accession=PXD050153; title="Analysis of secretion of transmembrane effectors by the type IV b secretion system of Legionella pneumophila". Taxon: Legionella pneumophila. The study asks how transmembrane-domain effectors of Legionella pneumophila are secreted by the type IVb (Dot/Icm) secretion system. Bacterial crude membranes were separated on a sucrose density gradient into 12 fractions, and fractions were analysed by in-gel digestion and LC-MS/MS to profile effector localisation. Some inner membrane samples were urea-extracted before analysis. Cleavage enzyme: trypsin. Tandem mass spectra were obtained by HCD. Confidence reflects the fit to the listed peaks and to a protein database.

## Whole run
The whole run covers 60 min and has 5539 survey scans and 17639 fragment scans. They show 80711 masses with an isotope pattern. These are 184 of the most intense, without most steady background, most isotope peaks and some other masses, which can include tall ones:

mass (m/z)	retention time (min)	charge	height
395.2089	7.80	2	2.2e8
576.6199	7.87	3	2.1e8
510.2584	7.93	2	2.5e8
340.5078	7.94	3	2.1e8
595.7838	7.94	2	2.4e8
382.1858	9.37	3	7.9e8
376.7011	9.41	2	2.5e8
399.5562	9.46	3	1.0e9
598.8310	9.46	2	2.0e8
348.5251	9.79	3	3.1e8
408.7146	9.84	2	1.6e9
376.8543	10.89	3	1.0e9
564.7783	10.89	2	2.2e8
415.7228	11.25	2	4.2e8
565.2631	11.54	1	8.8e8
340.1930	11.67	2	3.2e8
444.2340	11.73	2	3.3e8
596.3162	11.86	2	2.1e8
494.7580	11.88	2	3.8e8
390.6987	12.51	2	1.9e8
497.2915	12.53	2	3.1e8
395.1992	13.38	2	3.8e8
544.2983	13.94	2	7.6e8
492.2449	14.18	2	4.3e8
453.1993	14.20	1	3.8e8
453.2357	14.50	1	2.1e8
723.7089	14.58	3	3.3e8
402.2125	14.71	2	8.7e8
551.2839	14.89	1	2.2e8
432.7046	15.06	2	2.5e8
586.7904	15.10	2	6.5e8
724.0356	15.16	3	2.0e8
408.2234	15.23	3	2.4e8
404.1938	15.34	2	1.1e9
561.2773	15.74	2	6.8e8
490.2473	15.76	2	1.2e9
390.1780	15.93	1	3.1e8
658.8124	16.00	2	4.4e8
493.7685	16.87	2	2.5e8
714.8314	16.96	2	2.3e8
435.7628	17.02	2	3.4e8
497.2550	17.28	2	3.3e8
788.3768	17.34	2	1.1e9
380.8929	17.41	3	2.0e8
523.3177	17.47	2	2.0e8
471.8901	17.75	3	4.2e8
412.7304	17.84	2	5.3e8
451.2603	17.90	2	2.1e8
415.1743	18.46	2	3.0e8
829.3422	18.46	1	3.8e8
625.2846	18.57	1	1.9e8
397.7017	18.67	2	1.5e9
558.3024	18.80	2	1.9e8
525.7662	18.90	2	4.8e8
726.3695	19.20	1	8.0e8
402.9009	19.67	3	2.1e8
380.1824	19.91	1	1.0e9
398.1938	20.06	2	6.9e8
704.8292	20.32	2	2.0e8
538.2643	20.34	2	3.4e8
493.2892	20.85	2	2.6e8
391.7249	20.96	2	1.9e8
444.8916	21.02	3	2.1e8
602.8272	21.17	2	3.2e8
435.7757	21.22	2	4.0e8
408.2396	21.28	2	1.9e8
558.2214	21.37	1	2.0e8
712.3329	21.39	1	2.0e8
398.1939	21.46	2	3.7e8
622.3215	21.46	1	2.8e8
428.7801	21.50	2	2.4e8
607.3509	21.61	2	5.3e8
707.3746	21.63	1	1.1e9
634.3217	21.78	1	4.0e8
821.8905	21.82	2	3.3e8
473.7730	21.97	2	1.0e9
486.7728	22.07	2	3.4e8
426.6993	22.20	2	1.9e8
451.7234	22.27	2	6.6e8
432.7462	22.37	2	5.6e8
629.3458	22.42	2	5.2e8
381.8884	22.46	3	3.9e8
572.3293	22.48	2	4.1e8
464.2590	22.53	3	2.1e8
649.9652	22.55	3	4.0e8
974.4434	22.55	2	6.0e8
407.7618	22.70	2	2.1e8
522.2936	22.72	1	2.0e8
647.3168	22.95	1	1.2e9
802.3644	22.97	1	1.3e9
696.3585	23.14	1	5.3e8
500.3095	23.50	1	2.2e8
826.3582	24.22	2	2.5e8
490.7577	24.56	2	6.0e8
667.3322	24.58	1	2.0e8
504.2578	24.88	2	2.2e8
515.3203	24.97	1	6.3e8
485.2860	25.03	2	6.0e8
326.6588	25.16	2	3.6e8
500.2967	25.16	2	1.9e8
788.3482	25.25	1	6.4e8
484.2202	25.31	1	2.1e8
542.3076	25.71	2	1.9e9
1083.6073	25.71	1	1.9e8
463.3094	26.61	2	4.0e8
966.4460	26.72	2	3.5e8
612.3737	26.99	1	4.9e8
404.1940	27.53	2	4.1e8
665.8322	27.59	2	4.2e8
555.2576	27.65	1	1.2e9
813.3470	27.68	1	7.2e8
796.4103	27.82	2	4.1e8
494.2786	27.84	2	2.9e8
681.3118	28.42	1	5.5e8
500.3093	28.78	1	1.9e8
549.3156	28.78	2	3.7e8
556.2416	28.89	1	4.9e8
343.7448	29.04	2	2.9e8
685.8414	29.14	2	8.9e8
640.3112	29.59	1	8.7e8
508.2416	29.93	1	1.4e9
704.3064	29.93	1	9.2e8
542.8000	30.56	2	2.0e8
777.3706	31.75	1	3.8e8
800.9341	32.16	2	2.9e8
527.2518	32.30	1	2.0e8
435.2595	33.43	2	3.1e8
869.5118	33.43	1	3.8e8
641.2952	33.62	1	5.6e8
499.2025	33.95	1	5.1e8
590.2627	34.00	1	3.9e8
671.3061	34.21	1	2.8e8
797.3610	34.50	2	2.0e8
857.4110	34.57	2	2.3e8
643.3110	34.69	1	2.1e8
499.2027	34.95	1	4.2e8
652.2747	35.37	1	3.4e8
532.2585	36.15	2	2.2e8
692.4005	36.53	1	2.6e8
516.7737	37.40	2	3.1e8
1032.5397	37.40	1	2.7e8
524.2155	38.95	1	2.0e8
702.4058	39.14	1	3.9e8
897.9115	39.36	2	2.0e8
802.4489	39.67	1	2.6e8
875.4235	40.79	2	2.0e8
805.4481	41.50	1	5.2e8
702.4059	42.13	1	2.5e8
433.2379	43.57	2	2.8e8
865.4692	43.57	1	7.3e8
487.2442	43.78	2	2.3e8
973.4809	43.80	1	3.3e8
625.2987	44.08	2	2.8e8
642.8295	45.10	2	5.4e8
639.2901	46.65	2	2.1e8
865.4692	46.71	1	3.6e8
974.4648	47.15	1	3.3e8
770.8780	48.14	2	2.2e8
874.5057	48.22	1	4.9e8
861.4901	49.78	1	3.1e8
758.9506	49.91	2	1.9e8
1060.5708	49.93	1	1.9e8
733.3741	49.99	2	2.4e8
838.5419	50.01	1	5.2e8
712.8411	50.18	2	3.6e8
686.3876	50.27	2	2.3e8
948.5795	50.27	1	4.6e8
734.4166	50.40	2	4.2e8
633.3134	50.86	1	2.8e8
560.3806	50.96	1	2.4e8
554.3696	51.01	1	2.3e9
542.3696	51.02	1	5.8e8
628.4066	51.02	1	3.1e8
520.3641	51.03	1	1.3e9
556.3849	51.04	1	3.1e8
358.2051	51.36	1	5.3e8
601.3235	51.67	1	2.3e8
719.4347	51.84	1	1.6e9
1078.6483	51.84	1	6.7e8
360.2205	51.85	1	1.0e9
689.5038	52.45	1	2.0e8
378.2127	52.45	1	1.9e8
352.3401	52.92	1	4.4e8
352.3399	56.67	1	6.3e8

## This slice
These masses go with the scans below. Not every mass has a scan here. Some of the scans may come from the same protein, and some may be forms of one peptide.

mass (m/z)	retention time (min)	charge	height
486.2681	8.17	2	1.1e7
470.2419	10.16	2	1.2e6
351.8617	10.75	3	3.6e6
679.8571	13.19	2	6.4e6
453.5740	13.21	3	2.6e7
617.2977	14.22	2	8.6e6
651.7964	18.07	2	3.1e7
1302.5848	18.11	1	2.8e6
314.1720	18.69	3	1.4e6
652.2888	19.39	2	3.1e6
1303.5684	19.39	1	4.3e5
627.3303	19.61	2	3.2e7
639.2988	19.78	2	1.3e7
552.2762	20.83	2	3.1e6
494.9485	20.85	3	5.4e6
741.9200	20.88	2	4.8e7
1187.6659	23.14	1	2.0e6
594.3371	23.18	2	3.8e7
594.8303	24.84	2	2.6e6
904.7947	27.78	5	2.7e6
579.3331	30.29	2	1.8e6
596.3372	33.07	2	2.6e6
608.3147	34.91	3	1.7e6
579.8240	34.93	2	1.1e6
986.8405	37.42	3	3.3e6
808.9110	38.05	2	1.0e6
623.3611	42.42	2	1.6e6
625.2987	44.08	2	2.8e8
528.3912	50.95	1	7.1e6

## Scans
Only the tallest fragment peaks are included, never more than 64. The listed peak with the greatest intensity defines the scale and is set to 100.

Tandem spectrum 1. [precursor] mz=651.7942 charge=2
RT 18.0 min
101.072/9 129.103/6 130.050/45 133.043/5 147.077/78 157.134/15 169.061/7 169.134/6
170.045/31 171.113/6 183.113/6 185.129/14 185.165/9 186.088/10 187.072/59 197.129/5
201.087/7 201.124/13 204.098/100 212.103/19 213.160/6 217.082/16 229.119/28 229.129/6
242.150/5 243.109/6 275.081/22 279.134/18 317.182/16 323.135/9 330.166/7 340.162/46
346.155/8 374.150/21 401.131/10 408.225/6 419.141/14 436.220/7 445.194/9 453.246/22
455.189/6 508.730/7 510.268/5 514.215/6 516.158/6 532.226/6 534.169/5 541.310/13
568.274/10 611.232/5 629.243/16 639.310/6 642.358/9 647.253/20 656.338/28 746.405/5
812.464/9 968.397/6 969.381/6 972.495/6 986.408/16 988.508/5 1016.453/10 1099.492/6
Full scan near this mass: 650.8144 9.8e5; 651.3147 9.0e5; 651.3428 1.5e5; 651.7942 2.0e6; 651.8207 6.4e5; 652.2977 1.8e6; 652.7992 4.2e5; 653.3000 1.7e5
Ions assigned: y1+ +Q (147.077), y2+ +G (204.098), y3+ +L (317.182), y6+ +PNQ (656.338), b2+ +LD (229.119), b3+ +T (330.166), b4+ +D (445.194), b5+ +S (532.226), b6+ +D (647.253), b9+ +PNQ (986.408), b10+ +L (1099.492), y1-NH3+ (130.050), y2-H2O+ (186.088), y2-NH3+ (187.072), y6-NH3+ (639.310), b5-H2O+ (514.215), b6-H2O+ (629.243), b9-H2O+ (968.397), b9-NH3+ (969.381), a2+ (201.124), int LG (171.113), int PN (212.103), int DT (217.082), int QL (242.150), int NQ (243.109), int PNQ (340.162), int DTDS (419.141), int PNQL (453.246), int DPNQ (455.189), int PNQLG (510.268), Q immonium (101.072)
Call: LDTDSDPNQLGQ, probability 99%

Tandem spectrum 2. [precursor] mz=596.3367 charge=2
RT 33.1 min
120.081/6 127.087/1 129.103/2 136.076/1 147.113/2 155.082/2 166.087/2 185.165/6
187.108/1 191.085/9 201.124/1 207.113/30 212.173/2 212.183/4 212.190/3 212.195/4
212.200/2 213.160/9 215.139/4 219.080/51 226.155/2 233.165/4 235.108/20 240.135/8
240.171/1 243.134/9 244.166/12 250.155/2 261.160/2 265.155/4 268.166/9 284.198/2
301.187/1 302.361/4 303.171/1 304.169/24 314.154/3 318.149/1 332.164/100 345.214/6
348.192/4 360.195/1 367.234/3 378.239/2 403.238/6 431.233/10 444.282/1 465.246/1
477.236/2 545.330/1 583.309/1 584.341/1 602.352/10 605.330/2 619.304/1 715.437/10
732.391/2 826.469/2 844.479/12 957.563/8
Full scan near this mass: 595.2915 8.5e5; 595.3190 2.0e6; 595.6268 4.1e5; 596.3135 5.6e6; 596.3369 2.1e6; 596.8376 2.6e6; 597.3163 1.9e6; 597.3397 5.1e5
Ions assigned: y1+ +K (147.113), y2+ +P (244.166), y3+ +T (345.214), y4+ +V (444.282), y5+ +T (545.330), y6+ +G (602.352), y7+ +L (715.437), y8+ +E (844.479), y9+ +I (957.563), b2+ +SF (235.108), b3+ +I (348.192), b4+ +E (477.236), y1-H2O+ (129.103), y2-H2O+ (226.155), y6-H2O+ (584.341), y8-H2O+ (826.469), a2+ (207.113), F immonium (120.081)
Call: SFIELGTVTPK, probability 99%

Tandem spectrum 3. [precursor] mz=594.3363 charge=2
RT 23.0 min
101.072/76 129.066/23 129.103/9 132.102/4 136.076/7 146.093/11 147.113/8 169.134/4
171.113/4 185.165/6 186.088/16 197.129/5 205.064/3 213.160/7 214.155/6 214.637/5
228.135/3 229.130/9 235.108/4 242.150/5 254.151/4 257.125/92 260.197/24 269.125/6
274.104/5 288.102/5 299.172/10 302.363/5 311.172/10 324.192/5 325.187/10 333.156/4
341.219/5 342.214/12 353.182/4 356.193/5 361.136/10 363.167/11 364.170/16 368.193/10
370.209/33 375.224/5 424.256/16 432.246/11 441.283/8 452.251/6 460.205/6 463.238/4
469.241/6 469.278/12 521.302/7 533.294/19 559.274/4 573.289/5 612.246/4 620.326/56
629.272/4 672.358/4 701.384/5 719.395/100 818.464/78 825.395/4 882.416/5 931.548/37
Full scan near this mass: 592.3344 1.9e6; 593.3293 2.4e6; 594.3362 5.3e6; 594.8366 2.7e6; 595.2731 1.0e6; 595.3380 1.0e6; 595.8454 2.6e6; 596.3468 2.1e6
Ions assigned: y1+ +K (147.113), y2+ +L (260.197), y3+ +D (375.224), y4+ +G (432.246), y5+ +T (533.294), y6+ +S (620.326), y7+ +V (719.395), y8+ +V (818.464), y9+ +L (931.548), b2+ +AG (129.066), b3+ +Q (257.125), b4+ +L (370.209), b5+ +V (469.278), y1-H2O+ (129.103), y7-H2O+ (701.384), y10-H2O++ (521.302), b4-NH3+ (353.182), b5-NH3+ (452.251), a2+ (101.072), a3+ (229.130), a4+ (342.214), a5+ (441.283), int LV-CO (185.165), int GQ (186.088), int LV (213.160), int QL-CO (214.155), int QL (242.150), int TGD (274.104), int GQL (299.172), int QLV (341.219), int STGD (361.136)
Call: AGQLVVSTGDLK, probability 99%

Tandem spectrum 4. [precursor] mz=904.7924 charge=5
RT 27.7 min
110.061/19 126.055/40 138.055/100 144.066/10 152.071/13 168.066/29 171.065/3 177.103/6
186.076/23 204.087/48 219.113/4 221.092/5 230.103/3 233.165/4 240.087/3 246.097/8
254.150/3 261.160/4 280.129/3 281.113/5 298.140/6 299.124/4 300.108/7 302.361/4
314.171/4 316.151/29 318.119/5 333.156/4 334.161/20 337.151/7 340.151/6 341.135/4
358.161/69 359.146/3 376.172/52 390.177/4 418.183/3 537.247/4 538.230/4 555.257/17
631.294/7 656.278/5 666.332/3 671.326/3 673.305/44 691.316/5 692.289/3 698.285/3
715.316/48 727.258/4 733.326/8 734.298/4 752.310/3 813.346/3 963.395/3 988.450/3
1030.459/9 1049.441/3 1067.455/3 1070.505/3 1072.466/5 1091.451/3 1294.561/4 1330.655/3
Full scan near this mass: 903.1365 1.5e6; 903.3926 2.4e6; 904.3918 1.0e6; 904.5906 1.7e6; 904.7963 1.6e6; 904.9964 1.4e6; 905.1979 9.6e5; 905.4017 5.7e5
Ions assigned: no ion series assigned
Call: no reliable match

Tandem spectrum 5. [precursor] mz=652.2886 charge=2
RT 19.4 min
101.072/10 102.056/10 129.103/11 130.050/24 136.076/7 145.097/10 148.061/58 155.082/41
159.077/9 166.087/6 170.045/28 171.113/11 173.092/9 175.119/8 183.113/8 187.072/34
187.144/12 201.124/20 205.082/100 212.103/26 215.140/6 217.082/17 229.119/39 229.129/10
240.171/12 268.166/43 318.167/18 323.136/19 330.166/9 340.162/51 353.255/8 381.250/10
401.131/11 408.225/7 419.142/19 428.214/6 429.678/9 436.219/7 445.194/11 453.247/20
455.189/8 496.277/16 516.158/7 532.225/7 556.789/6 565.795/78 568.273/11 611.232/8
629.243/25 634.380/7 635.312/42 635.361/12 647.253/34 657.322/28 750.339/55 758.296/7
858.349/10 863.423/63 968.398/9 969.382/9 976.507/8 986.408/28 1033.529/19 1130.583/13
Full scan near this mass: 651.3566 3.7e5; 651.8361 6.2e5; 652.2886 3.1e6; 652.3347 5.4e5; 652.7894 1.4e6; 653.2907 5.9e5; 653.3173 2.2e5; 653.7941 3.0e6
Against scan 1, the neutral mass is about 0.99 Da heavier. The peaks in common include that scan's b2+, b3+, b4+, b5+, b6+ and b9+. Shifted by that mass: that scan's y1+ to 148.061, y2+ to 205.082, y3+ to 318.167, y6+ to 657.322.
Ions assigned: y1+ +Q[+0.9840] (148.061), y2+ +G (205.082), y3+ +L (318.167), y6+ +PNQ (657.322), b2+ +LD (229.119), b3+ +T (330.166), b4+ +D (445.194), b5+ +S (532.225), b6+ +D (647.253), b8+ +PN (858.349), b9+ +Q (986.408), y1-H2O+ (130.050), y2-H2O+ (187.072), y4-H2O+ (428.214), b6-H2O+ (629.243), b9-H2O+ (968.398), b9-NH3+ (969.382), a2+ (201.124), int PNQ (340.162), int DTDS (419.142), int PNQL (453.247), int DPNQ (455.189), Q immonium (101.072)
Call: LDTDSDPNQLGQ[+0.9840], probability 99%

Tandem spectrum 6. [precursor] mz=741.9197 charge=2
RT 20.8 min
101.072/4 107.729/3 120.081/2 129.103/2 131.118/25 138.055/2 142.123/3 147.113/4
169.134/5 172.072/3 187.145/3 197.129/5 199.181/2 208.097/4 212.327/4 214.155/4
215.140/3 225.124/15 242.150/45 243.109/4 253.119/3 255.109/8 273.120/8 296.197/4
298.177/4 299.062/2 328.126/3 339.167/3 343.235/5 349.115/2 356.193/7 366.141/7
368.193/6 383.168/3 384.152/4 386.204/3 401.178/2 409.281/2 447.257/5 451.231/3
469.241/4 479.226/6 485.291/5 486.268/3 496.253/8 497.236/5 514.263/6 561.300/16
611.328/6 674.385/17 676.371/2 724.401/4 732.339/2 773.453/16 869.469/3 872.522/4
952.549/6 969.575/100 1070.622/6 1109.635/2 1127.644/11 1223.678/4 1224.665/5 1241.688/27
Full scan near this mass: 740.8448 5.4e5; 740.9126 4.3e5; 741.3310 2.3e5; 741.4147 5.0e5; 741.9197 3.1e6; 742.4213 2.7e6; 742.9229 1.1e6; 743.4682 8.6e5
Ions assigned: y1+ +K (147.113), y4+ +NSV (447.257), y5+ +N (561.300), y6+ +I (674.385), y7+ +V (773.453), y8+ +V (872.522), y9+ +P (969.575), y9++ (485.291), y10+ +T (1070.622), y11+ +G (1127.644), y12+ +N (1241.688), b2+ +LQ (242.150), b3+ +N (356.193), b5+ +GT (514.263), y1-H2O+ (129.103), y9-NH3+ (952.549), y11-H2O+ (1109.635), y12-H2O+ (1223.678), y12-NH3+ (1224.665), y13-H2O++ (676.371), b2-NH3+ (225.124), b3-NH3+ (339.167), b5-H2O+ (496.253), b5-NH3+ (497.236), a2+ (214.155), a5+ (486.268), int PV-CO (169.134), int NG (172.072), int PV (197.129), int QN (243.109), int NGT-H2O (255.109), int NGT (273.120), int PVV (296.197), int TPV (298.177), int QNGT (401.178), int PVVI (409.281), Q immonium (101.072)
Call: LQNGTPVVINNSVK, probability 99%

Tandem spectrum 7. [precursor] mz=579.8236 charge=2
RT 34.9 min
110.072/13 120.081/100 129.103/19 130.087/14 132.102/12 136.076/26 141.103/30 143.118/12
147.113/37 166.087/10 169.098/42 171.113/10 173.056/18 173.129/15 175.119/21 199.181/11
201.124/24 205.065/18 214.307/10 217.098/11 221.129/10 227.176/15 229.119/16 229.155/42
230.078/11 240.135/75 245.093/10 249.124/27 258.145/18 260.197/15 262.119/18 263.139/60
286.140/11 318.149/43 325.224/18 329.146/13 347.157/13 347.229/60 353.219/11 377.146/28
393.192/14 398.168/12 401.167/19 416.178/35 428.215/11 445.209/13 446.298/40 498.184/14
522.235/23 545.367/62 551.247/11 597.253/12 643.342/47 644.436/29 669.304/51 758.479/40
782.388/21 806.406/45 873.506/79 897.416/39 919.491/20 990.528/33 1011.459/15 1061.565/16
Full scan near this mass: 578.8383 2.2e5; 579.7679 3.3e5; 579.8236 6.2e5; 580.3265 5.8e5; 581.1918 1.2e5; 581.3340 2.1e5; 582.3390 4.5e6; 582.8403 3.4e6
Ions assigned: y1+ +K (147.113), y2+ +I (260.197), y3+ +S (347.229), y4+ +V (446.298), y5+ +V (545.367), y6+ +V (644.436), y7+ +N (758.479), y8+ +D (873.506), b2+ +N[+0.9840]G (173.056), b3+ +L (286.140), b4+ +D (401.167), y1-H2O+ (129.103), y1-NH3+ (130.087), b5-NH3+ (498.184), b6-NH3+ (597.253), a3+ (258.145), int DNV (329.146), int DNVV (428.215)
Call: N[+0.9840]GLDNVVVSIK, probability 98%

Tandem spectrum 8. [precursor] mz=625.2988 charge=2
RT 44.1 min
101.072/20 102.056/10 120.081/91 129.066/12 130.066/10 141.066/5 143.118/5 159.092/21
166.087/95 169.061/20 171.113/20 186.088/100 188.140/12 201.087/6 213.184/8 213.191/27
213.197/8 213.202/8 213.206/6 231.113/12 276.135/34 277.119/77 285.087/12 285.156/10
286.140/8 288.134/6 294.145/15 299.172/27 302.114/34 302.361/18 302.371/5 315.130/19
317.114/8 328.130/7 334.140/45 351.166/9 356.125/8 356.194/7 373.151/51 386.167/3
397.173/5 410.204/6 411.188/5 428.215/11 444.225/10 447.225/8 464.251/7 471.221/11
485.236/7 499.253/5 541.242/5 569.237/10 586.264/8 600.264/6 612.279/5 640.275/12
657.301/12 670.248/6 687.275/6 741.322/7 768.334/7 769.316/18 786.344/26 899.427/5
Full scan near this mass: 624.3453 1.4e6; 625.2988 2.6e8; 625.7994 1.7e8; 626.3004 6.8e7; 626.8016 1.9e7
Ions assigned: no ion series assigned
Call: no confident match

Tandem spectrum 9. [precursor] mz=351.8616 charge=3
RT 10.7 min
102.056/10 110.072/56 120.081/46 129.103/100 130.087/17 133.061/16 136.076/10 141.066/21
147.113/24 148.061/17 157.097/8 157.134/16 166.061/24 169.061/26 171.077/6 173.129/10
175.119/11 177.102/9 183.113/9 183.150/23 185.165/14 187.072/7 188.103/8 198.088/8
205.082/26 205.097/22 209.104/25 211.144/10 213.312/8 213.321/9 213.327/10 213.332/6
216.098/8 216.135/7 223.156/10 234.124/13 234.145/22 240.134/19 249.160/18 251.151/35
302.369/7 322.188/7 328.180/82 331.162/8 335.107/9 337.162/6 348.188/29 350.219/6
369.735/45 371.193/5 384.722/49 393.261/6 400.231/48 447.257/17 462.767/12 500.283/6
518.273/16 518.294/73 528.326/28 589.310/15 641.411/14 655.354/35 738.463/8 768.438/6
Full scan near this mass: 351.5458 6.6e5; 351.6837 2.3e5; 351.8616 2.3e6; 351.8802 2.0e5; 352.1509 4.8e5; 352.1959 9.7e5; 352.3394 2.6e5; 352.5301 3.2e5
Ions assigned: y1+ +K (147.113), y2+ +S (234.145), y3+ +N (348.188), y4+ +V (447.257), y5+ +A (518.294), y6+ +H (655.354), y6++ (328.180), y7+ +I (768.438), y7++ (384.722), y9++ +GV (462.767), b2+ +EG (187.072), y1-H2O+ (129.103), y1-NH3+ (130.087), y2-H2O+ (216.135), y3-NH3+ (331.162), y5-H2O+ (500.283), b2-H2O+ (169.061), b5-H2O+ (518.273), b6-H2O+ (589.310), a1+ (102.056), int GV (157.097), int HA (209.104), int IH-CO (223.156), int IH (251.151), int IHA (322.188), int VIH (350.219), H immonium (110.072)
Call: EGVIHAVNSK, probability 99%

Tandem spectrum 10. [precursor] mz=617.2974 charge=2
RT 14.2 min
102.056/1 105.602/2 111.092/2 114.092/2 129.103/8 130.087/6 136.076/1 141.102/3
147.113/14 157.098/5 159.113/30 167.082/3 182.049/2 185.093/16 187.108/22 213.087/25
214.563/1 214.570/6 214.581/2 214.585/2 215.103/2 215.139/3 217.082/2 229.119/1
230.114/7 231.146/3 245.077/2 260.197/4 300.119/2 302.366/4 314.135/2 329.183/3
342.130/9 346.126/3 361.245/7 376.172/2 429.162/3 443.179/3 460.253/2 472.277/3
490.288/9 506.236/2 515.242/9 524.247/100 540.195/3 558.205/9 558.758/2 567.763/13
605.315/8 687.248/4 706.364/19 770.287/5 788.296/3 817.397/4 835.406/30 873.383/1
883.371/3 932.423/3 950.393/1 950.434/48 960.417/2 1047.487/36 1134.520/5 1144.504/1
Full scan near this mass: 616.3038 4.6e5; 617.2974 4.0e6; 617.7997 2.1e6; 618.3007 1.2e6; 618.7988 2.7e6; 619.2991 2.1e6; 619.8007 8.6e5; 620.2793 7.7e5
Ions assigned: y1+ +K (147.113), y2+ +L (260.197), y3+ +T (361.245), y4+ +E (490.288), y5+ +D (605.315), y6+ +T (706.364), y7+ +E (835.406), y8+ +D (950.434), y9+ +P (1047.487), y9++ (524.247), y10+ +S (1134.520), y10++ (567.763), b2+ +VS (187.108), y1-H2O+ (129.103), y1-NH3+ (130.087), y4-H2O+ (472.277), y7-H2O+ (817.397), y8-H2O+ (932.423), y9-H2O++ (515.242), y10-H2O++ (558.758), a2+ (159.113), int SP-CO (157.098), int SP-H2O (167.082), int SP (185.093), int PD (213.087), int TL (215.139), int TD (217.082), int DE (245.077), int SPD (300.119), int PDE (342.130), int DET (346.126), int SPDE (429.162), int PDET (443.179), int PDETD (558.205), int PDETDE (687.248), E immonium (102.056)
Call: VSPDETDETLK, probability 99%

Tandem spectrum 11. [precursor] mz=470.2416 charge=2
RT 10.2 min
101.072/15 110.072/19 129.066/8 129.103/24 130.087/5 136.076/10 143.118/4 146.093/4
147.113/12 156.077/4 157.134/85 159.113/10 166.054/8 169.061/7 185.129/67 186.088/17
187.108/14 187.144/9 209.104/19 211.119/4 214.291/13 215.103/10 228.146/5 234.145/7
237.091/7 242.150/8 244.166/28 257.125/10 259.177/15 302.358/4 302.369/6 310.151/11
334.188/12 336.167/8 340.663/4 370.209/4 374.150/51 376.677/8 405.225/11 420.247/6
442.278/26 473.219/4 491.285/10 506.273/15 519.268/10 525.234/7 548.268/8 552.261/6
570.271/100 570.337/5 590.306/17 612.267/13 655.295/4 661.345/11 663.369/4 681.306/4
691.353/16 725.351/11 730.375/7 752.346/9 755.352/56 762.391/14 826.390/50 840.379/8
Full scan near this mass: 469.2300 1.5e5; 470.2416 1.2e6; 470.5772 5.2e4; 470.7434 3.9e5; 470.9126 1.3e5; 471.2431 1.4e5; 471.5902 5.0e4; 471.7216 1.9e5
Ions assigned: y1+ +M[+15.9949] (166.054), y2+ +A (237.091), y3+ +H (374.150), y4+ +V (473.219), y5+ +P (570.271), y7+ +GQ (755.352), y8+ +A (826.390), b2+ +IA (185.129), b3+ +G (242.150), b4+ +Q (370.209), y3-CH4SO+ (310.151), y5-CH4SO+ (506.273), y6-NH3+ (681.306), y7-CH4SO+ (691.353), y8-CH4SO+ (762.391), a2+ (157.134), int AG (129.066), int GQ (186.088), int HA (209.104), int AGQ (257.125), int PVH (334.188), int PVHA (405.225), Q immonium (101.072), H immonium (110.072)
Call: IAGQPVHAM[+15.9949], probability 99%

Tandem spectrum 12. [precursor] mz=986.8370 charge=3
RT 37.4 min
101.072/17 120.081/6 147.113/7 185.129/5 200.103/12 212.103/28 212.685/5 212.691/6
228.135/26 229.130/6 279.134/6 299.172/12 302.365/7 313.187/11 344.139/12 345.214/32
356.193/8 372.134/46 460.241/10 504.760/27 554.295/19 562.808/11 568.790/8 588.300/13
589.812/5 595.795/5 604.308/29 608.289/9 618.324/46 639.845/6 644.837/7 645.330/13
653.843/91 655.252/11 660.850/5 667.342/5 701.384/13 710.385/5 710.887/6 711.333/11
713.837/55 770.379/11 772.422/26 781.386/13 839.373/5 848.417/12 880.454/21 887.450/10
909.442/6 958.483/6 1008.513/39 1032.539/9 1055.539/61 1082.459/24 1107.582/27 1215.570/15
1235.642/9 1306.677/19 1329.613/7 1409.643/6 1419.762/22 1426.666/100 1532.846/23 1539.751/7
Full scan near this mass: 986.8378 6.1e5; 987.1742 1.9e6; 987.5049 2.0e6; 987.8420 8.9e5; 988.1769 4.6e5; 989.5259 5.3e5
Ions assigned: y1+ +K (147.113), y3+ +PT (345.214), y4+ +D (460.241), y5+ +Q (588.300), y6+ +I (701.384), y7+ +A (772.422), y8+ +D (887.450), y9+ +A (958.483), y10+ +P (1055.539), y11+ +C[+57.0215] (1215.570), y11++ (608.289), y12+ +N (1329.613), y13+ +P (1426.666), y13++ (713.837), y14+ +L (1539.751), y14++ (770.379), b6+ (667.342), b7+ +N (781.386), b8+ +V (880.454), b9+ +Q (1008.513), b9++ (504.760), b10+ +V (1107.582), b10++ (554.295), b11+ +Q (1235.642), b11++ (618.324), b12+ +A (1306.677), b12++ (653.843), b13+ +L (1419.762), b13++ (710.385), b14+ +L (1532.846), y13-NH3+ (1409.643), b12-H2O++ (644.837), b12-NH3++ (645.330), int AL (185.129), int QA (200.103), int PN (212.103), int VQ (228.135), int VQA (299.172), int QAL (313.187), int QVQ (356.193), int PNC[+57.0215] (372.134), int PNC[+57.0215]PAD (655.252), Q immonium (101.072), b13++ M+1 (710.887)
Call: VDLTTHNVQVQALLPNC[+57.0215]PADAIQDPTK, probability 99%

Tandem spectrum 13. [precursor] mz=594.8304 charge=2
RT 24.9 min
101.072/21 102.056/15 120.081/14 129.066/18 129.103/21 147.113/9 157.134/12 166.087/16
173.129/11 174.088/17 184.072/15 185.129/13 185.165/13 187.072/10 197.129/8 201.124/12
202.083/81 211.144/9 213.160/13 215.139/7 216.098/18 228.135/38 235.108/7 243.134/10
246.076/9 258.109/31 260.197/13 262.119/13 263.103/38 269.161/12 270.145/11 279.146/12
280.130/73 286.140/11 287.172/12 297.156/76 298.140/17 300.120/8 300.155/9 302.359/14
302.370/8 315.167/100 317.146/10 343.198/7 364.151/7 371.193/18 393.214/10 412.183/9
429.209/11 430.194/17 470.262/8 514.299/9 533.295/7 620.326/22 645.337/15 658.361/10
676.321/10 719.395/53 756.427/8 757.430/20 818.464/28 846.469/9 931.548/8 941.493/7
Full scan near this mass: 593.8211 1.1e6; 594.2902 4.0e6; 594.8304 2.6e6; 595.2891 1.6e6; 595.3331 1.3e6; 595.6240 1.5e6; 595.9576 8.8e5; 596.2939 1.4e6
Compared with scan 3, this peptide measures about 0.99 Da heavier. Recurring here: scan 3's b2+, y1+, y2+, y5+, y6+, y7+, y8+ and y9+. Moved by the same mass: that scan's b3+ to 258.109, b4+ to 371.193, b5+ to 470.262.
Ions assigned: y1+ +K (147.113), y2+ +L (260.197), y5+ +TGD (533.295), y6+ +S (620.326), y7+ +V (719.395), y8+ +V (818.464), y9+ +L (931.548), b2+ +AG (129.066), b3+ +Q[+0.9840] (258.109), b4+ +L (371.193), b5+ +V (470.262), y1-H2O+ (129.103), a2+ (101.072), a4+ (343.198)
Call: AGQ[+0.9840]LVVSTGDLK, probability 99%

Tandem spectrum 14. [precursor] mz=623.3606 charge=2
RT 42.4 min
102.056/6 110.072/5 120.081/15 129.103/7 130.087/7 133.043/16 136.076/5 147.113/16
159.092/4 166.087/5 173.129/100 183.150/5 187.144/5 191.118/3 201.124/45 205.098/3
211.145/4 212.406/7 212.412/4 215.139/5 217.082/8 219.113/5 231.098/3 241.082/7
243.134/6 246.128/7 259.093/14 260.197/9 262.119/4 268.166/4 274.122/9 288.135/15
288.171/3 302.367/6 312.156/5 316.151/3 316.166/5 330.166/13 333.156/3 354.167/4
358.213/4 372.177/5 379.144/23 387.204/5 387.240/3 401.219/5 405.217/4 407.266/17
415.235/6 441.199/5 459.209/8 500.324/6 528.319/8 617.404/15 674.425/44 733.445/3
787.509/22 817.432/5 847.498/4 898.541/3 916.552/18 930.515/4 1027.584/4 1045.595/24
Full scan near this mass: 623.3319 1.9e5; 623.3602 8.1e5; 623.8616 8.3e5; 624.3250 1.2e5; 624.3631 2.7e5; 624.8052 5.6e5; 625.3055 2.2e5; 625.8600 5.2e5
Ions assigned: y1+ +K (147.113), y2+ +I (260.197), y3+ +F (407.266), y5+ +PI (617.404), y6+ +G (674.425), y7+ +L (787.509), y8+ +E (916.552), y9+ +E (1045.595), b2+ +SL (201.124), b3+ +E (330.166), b4+ +E (459.209), y1-H2O+ (129.103), y1-NH3+ (130.087), y8-H2O+ (898.541), y9-H2O+ (1027.584), b3-H2O+ (312.156), b4-H2O+ (441.199), a2+ (173.129), int PI-CO (183.150), int PI (211.145), int LE-CO (215.139), int EE-CO (231.098), int EE-H2O (241.082), int LE (243.134), int EE (259.093), int LGP (268.166), int LEE-H2O (354.167), int PIF (358.213), int LEE (372.177), int GPIF (415.235), E immonium (102.056), F immonium (120.081)
Call: SLEELGPIFIK, probability 99%

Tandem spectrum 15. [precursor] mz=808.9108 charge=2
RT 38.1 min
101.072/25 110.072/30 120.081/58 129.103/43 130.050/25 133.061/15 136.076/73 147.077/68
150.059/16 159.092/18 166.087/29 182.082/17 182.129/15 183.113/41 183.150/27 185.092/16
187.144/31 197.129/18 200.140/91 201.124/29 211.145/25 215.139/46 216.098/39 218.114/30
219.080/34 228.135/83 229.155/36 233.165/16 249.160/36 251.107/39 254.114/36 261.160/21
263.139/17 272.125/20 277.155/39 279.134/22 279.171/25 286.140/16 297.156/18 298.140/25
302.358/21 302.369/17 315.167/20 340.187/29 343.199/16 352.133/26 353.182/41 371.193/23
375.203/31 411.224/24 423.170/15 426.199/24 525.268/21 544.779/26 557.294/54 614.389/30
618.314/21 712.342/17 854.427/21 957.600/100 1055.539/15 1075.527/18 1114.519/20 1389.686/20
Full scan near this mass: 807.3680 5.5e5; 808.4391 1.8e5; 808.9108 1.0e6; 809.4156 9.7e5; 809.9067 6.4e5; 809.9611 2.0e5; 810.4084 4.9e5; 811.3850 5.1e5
Ions assigned: no ion series assigned
Call: no confident match

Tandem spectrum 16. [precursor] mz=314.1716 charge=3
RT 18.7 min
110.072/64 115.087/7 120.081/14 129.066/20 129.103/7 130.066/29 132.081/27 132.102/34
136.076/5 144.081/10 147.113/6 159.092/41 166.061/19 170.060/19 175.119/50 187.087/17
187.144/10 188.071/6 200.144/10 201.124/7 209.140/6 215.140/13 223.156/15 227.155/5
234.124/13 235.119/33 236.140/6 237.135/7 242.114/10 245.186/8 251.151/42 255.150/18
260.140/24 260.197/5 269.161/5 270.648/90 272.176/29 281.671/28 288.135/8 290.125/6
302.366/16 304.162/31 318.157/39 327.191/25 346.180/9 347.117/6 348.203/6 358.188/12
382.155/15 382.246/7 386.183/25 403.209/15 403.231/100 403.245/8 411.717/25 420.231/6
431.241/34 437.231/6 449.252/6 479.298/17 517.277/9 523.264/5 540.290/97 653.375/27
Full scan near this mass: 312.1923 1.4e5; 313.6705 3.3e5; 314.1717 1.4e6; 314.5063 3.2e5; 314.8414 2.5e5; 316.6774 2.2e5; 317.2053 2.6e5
Ions assigned: y1+ +R (175.119), y2+ +E (304.162), y3+ +V (403.231), y4+ +H (540.290), y4++ (270.648), y5+ +L (653.375), y5++ (327.191), y6++ +W (420.231), b2+ +TW (288.135), y4-NH3+ (523.264), y6-NH3++ (411.717), a2+ (260.140), int HV-CO (209.140), int LH-CO (223.156), int HV (237.135), int LH (251.151), int WLH (437.231), H immonium (110.072), W immonium (159.092)
Call: TWLHVER, probability 99%

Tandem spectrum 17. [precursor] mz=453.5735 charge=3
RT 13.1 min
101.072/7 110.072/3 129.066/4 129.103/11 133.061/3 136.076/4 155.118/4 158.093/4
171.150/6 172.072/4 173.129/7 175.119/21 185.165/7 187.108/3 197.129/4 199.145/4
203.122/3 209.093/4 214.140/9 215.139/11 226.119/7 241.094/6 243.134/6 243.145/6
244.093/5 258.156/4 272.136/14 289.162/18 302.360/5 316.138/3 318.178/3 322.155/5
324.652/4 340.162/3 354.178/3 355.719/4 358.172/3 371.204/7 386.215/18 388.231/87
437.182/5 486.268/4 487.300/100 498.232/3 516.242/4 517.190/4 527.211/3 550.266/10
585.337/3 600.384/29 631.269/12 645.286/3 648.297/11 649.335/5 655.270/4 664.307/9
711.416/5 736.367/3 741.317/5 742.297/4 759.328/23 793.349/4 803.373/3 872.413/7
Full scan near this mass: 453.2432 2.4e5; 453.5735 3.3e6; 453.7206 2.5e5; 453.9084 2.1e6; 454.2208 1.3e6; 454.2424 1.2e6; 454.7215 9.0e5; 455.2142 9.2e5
Ions assigned: y1+ +R (175.119), y2+ +N (289.162), y3+ +V (388.231), y4+ +V (487.300), y5+ +L (600.384), b2+ +NK (243.145), b3+ +D (358.172), b5+ +GT (516.242), b6+ +D (631.269), b6++ (316.138), b7+ +Q (759.328), b8+ +L (872.413), y1-NH3+ (158.093), y2-NH3+ (272.136), y3-NH3+ (371.204), y6-NH3+ (711.416), b2-NH3+ (226.119), b3-H2O+ (340.162), b5-H2O+ (498.232), b7-H2O+ (741.317), b7-NH3+ (742.297), int VV-CO (171.150), int VV (199.145), int DQ (244.093), Q immonium (101.072)
Call: NKDGTDQLVVNR, probability 98%

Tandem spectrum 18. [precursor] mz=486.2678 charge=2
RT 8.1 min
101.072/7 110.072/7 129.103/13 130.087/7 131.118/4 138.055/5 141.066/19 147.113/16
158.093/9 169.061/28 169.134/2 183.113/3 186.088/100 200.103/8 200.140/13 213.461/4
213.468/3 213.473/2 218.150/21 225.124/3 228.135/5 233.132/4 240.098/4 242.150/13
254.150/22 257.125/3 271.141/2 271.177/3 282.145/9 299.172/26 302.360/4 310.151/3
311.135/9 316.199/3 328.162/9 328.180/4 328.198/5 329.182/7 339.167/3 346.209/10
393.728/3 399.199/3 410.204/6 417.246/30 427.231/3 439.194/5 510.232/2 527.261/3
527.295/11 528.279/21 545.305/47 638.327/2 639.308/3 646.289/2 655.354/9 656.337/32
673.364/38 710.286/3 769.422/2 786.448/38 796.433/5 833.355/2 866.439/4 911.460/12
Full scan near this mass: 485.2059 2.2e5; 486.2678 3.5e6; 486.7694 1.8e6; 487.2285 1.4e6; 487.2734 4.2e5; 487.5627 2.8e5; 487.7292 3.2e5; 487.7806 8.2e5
Ions assigned: y1+ +K (147.113), y2+ +A (218.150), y3+ +Q (346.209), y4+ +A (417.246), y5+ +Q (545.305), y6+ +Q (673.364), y7+ +L (786.448), y7++ (393.728), b2+ +AN (186.088), b3+ +L (299.172), b4+ +Q (427.231), y1-H2O+ (129.103), y1-NH3+ (130.087), y2-H2O+ (200.140), y3-H2O+ (328.198), y3-NH3+ (329.182), y5-NH3+ (528.279), y6-NH3+ (656.337), y7-NH3+ (769.422), b2-NH3+ (169.061), b3-NH3+ (282.145), b4-NH3+ (410.204), a2+ (158.093), a3+ (271.177), int QA (200.103), int NL (228.135), int LQ (242.150), int QQ (257.125), int AQA (271.141), int QQA (328.162), int QAQA (399.199), Q immonium (101.072)
Call: ANLQQAQAK, probability 99%

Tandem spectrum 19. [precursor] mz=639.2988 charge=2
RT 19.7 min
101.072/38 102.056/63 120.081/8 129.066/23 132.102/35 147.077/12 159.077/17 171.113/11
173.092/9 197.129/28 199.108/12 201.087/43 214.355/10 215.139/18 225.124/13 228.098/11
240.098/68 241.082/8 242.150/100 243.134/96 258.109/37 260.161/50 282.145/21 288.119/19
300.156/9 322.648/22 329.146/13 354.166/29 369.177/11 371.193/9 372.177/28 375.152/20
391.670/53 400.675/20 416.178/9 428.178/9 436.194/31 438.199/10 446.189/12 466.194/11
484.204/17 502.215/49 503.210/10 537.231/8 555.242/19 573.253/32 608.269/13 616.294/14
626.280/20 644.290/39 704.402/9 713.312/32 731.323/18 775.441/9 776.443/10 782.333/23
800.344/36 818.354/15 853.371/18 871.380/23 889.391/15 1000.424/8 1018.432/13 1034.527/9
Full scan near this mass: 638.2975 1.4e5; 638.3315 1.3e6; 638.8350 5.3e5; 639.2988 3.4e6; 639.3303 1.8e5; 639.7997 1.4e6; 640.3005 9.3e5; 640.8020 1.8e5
Ions assigned: no ion series assigned
Call: not identified

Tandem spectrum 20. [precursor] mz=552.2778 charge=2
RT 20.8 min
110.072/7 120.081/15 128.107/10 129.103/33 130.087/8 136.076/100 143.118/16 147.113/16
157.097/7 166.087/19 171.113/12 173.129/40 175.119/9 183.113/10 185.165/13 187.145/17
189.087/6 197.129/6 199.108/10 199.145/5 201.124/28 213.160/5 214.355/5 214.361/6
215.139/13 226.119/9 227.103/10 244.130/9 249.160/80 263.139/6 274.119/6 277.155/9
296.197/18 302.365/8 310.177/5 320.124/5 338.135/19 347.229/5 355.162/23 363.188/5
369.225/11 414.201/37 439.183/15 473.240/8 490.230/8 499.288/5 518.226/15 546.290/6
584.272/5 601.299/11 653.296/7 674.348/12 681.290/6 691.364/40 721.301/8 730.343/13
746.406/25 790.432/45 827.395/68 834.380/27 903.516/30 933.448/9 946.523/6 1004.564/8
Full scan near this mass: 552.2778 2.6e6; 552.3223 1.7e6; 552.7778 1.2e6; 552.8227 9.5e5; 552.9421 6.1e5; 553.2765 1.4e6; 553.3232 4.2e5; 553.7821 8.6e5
Ions assigned: y1+ +K (147.113), y2+ +Y (310.177), y3+ +Y (473.240), y4+ +Q (601.299), y5+ +E (730.343), y6+ +P (827.395), y6++ (414.201), b2+ +YL (277.155), y1-H2O+ (129.103), y1-NH3+ (130.087), y4-NH3+ (584.272), a2+ (249.160), int PEQ (355.162), int PEQY (518.226), int PEQYY (681.290), Y immonium (136.076)
Call: YLPEQYYK, probability 99%

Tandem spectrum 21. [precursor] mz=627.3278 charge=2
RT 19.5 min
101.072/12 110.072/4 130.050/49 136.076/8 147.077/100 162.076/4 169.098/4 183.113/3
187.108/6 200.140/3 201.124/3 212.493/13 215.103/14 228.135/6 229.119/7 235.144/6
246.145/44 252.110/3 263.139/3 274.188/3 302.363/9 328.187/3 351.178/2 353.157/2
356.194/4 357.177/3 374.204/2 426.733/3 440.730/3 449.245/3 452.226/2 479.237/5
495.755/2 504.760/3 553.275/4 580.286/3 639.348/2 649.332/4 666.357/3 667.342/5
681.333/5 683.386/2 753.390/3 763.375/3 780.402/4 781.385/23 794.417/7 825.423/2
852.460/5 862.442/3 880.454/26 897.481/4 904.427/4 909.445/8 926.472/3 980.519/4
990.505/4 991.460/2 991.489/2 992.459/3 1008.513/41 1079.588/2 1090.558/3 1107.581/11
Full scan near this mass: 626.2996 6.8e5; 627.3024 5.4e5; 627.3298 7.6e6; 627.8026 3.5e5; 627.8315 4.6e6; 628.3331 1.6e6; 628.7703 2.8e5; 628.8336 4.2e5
Against scan 12, the neutral mass is about 1704.85 Da lighter. Shared peaks include scan 12's b6+, b7+, b8+, b9+, b9++ and b10+.
Ions assigned: y1+ +Q (147.077), y2+ +V (246.145), y3+ +Q (374.204), y7+ (825.423), y8+ +T (926.472), b2+ +VD (215.103), b3+ +L (328.187), b6+ +TTH (667.342), b7+ +N (781.385), b8+ +V (880.454), b8++ (440.730), b9+ +Q (1008.513), b9++ (504.760), b10+ +V (1107.581), y1-NH3+ (130.050), y2-H2O+ (228.135), y2-NH3+ (229.119), y3-H2O+ (356.194), y3-NH3+ (357.177), y8-NH3+ (909.445), b6-H2O+ (649.332), b7-H2O+ (763.375), b8-H2O+ (862.442), b9-H2O+ (990.505), b9-NH3+ (991.489), b9-H2O++ (495.755), b10-NH3+ (1090.558), a2+ (187.108), a6+ (639.348), a7+ (753.390), a8+ (852.460), a9+ (980.519), a10+ (1079.588), int HN (252.110), int HNV (351.178), int THN (353.157), int THNV (452.226), int HNVQ (479.237), Q immonium (101.072), H immonium (110.072)
Call: VDLTTHNVQVQ, probability 99%

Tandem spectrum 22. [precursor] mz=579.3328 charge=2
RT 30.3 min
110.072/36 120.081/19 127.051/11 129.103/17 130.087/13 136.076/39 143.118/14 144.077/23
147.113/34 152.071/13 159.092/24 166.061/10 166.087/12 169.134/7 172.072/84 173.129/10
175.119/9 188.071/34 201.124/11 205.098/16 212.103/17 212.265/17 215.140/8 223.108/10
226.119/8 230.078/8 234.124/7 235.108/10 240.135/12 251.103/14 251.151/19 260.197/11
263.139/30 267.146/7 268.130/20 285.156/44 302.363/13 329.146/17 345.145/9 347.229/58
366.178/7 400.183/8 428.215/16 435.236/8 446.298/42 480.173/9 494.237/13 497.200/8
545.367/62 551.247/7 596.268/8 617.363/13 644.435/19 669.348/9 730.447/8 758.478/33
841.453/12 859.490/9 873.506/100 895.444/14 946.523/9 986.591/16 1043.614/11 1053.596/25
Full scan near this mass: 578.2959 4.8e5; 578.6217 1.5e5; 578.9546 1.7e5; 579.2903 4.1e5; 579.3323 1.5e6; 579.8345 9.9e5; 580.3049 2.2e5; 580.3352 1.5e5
Relative to scan 7, this peptide measures about 0.98 Da lighter. The peaks in common include that scan's y1+, y2+, y3+, y4+, y5+, y6+, y7+ and y8+. Shifted by that mass: scan 7's b2+ to 172.072, b3+ to 285.156, b4+ to 400.183.
Ions assigned: y1+ +K (147.113), y2+ +I (260.197), y3+ +S (347.229), y4+ +V (446.298), y5+ +V (545.367), y6+ +V (644.435), y7+ +N (758.478), y8+ +D (873.506), y9+ +L (986.591), y10+ +G (1043.614), b2+ +NG (172.072), b3+ +L (285.156), b4+ +D (400.183), y1-H2O+ (129.103), y1-NH3+ (130.087), b3-H2O+ (267.146), b3-NH3+ (268.130), b5-NH3+ (497.200), b6-NH3+ (596.268), a2+ (144.077), int SI-CO (173.129), int SI (201.124), int DN (230.078), int DNV (329.146), int DNVV (428.215)
Call: NGLDNVVVSIK, probability 99%

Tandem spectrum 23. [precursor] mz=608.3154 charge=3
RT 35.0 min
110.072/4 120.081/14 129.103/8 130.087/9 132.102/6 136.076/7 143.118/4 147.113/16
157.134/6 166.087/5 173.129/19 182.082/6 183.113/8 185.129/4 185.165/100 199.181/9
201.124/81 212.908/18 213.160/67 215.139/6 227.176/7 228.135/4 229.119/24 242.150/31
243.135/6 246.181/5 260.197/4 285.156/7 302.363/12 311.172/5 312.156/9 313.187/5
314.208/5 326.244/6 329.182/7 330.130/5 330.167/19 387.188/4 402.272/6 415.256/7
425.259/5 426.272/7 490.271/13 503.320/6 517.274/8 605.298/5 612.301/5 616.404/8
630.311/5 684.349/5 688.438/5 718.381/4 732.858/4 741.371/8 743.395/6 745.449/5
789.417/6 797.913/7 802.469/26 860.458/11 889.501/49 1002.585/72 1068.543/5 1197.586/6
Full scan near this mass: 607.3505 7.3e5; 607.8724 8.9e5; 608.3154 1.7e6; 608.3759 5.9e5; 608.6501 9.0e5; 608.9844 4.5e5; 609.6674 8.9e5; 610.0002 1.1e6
Ions assigned: y1+ +K (147.113), y2+ +V (246.181), y6+ (745.449), y8+ +YC[+57.0215] (1068.543), y9+ +E (1197.586), y11++ +GI (684.349), y12++ +N (741.371), y13++ +L (797.913), b2+ +DL (229.119), y1-H2O+ (129.103), y1-NH3+ (130.087), y12-NH3++ (732.858), a2+ (201.124), a3+ (314.208), int LNG (285.156), int KEE (387.188), Y immonium (136.076)
Call: DLLNGIEYC[+57.0215]KEEIVK, probability 98%
Probable second peptide in the scan: VILSGELTAAIK (2+), giving b2+ (213.160), y2+ (260.197), b3+ (326.244), y4+ (402.272), y5+ (503.320), y6+ (616.404), y8+ (802.469), y9+ (889.501), y10+ (1002.585)

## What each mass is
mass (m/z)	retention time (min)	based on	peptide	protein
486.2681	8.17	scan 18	ANLQQAQAK	Efflux RND transporter periplasmic adaptor subunit (A0AAN5PQV9)
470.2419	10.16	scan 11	IAGQPVHAM[+15.9949]	pyrD
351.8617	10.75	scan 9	EGVIHAVNSK	Efflux RND transporter periplasmic adaptor subunit (A0AAN5PQV9)
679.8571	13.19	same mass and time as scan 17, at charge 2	NKDGTDQLVVNR	Efflux RND transporter periplasmic adaptor subunit (A0AAN5PQV9)
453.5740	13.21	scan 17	NKDGTDQLVVNR	Efflux RND transporter periplasmic adaptor subunit (A0AAN5PQV9)
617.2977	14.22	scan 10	VSPDETDETLK	pyrD
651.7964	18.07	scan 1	LDTDSDPNQLGQ	Efflux RND transporter periplasmic adaptor subunit (A0AAN5PQV9)
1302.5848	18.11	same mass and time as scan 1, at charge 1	LDTDSDPNQLGQ	Efflux RND transporter periplasmic adaptor subunit (A0AAN5PQV9)
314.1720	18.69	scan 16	TWLHVER	Thioredoxin domain-containing protein (Q5ZXI9)
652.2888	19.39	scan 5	LDTDSDPNQLGQ[+0.9840]	Efflux RND transporter periplasmic adaptor subunit (A0AAN5PQV9)
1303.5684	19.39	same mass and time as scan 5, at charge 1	LDTDSDPNQLGQ[+0.9840]	Efflux RND transporter periplasmic adaptor subunit (A0AAN5PQV9)
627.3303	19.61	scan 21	VDLTTHNVQVQ	Efflux RND transporter periplasmic adaptor subunit (A0AAN5PQV9)
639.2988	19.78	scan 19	no label	-
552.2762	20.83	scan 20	YLPEQYYK	Efflux RND transporter periplasmic adaptor subunit (A0AAN5PQV9)
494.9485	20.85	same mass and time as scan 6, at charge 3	LQNGTPVVINNSVK	Efflux RND transporter periplasmic adaptor subunit (A0AAN5PQV9)
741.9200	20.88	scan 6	LQNGTPVVINNSVK	Efflux RND transporter periplasmic adaptor subunit (A0AAN5PQV9)
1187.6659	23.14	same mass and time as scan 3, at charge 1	AGQLVVSTGDLK	Efflux RND transporter periplasmic adaptor subunit (A0AAN5PQV9)
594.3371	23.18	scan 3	AGQLVVSTGDLK	Efflux RND transporter periplasmic adaptor subunit (A0AAN5PQV9)
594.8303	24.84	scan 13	AGQ[+0.9840]LVVSTGDLK	Efflux RND transporter periplasmic adaptor subunit (A0AAN5PQV9)
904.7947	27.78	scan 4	no label	-
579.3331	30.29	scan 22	NGLDNVVVSIK	ubiB
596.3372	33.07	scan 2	SFIELGTVTPK	pyrD
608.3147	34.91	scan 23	DLLNGIEYC[+57.0215]KEEIVK	Thioredoxin domain-containing protein (Q5ZXI9)
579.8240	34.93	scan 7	N[+0.9840]GLDNVVVSIK	ubiB
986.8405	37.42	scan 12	VDLTTHNVQVQALLPNC[+57.0215]PADAIQDPTK	Efflux RND transporter periplasmic adaptor subunit (A0AAN5PQV9)
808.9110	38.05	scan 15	no label	-
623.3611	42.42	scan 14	SLEELGPIFIK	ubiB
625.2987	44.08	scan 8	no label	-
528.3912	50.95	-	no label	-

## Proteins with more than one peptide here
- Scans 1, 3, 5, 6, 9, 12, 13, 17, 18, 20 and 21: 9 peptides of Efflux RND transporter periplasmic adaptor subunit (JBK99_12765, A0AAN5PQV9). These scans cover residues 145-153, 206-213, 234-270, 351-362 and 383-420 of its 420 residues.
- Scans 2, 10 and 11: 3 peptides of Dihydroorotate dehydrogenase (quinone) (pyrD, Q5ZUH7). These scans cover residues 36-44, 74-84 and 212-222 of its 333 residues.
- Scans 7, 14 and 22: 2 peptides of Probable protein kinase UbiB (ubiB, A0AAN5PFH8). These scans cover residues 20-30 and 61-71 of its 549 residues.
- Scans 16 and 23: 2 peptides of Thioredoxin domain-containing protein (lpg0742, Q5ZXI9). These scans cover residues 91-97 and 146-160 of its 417 residues.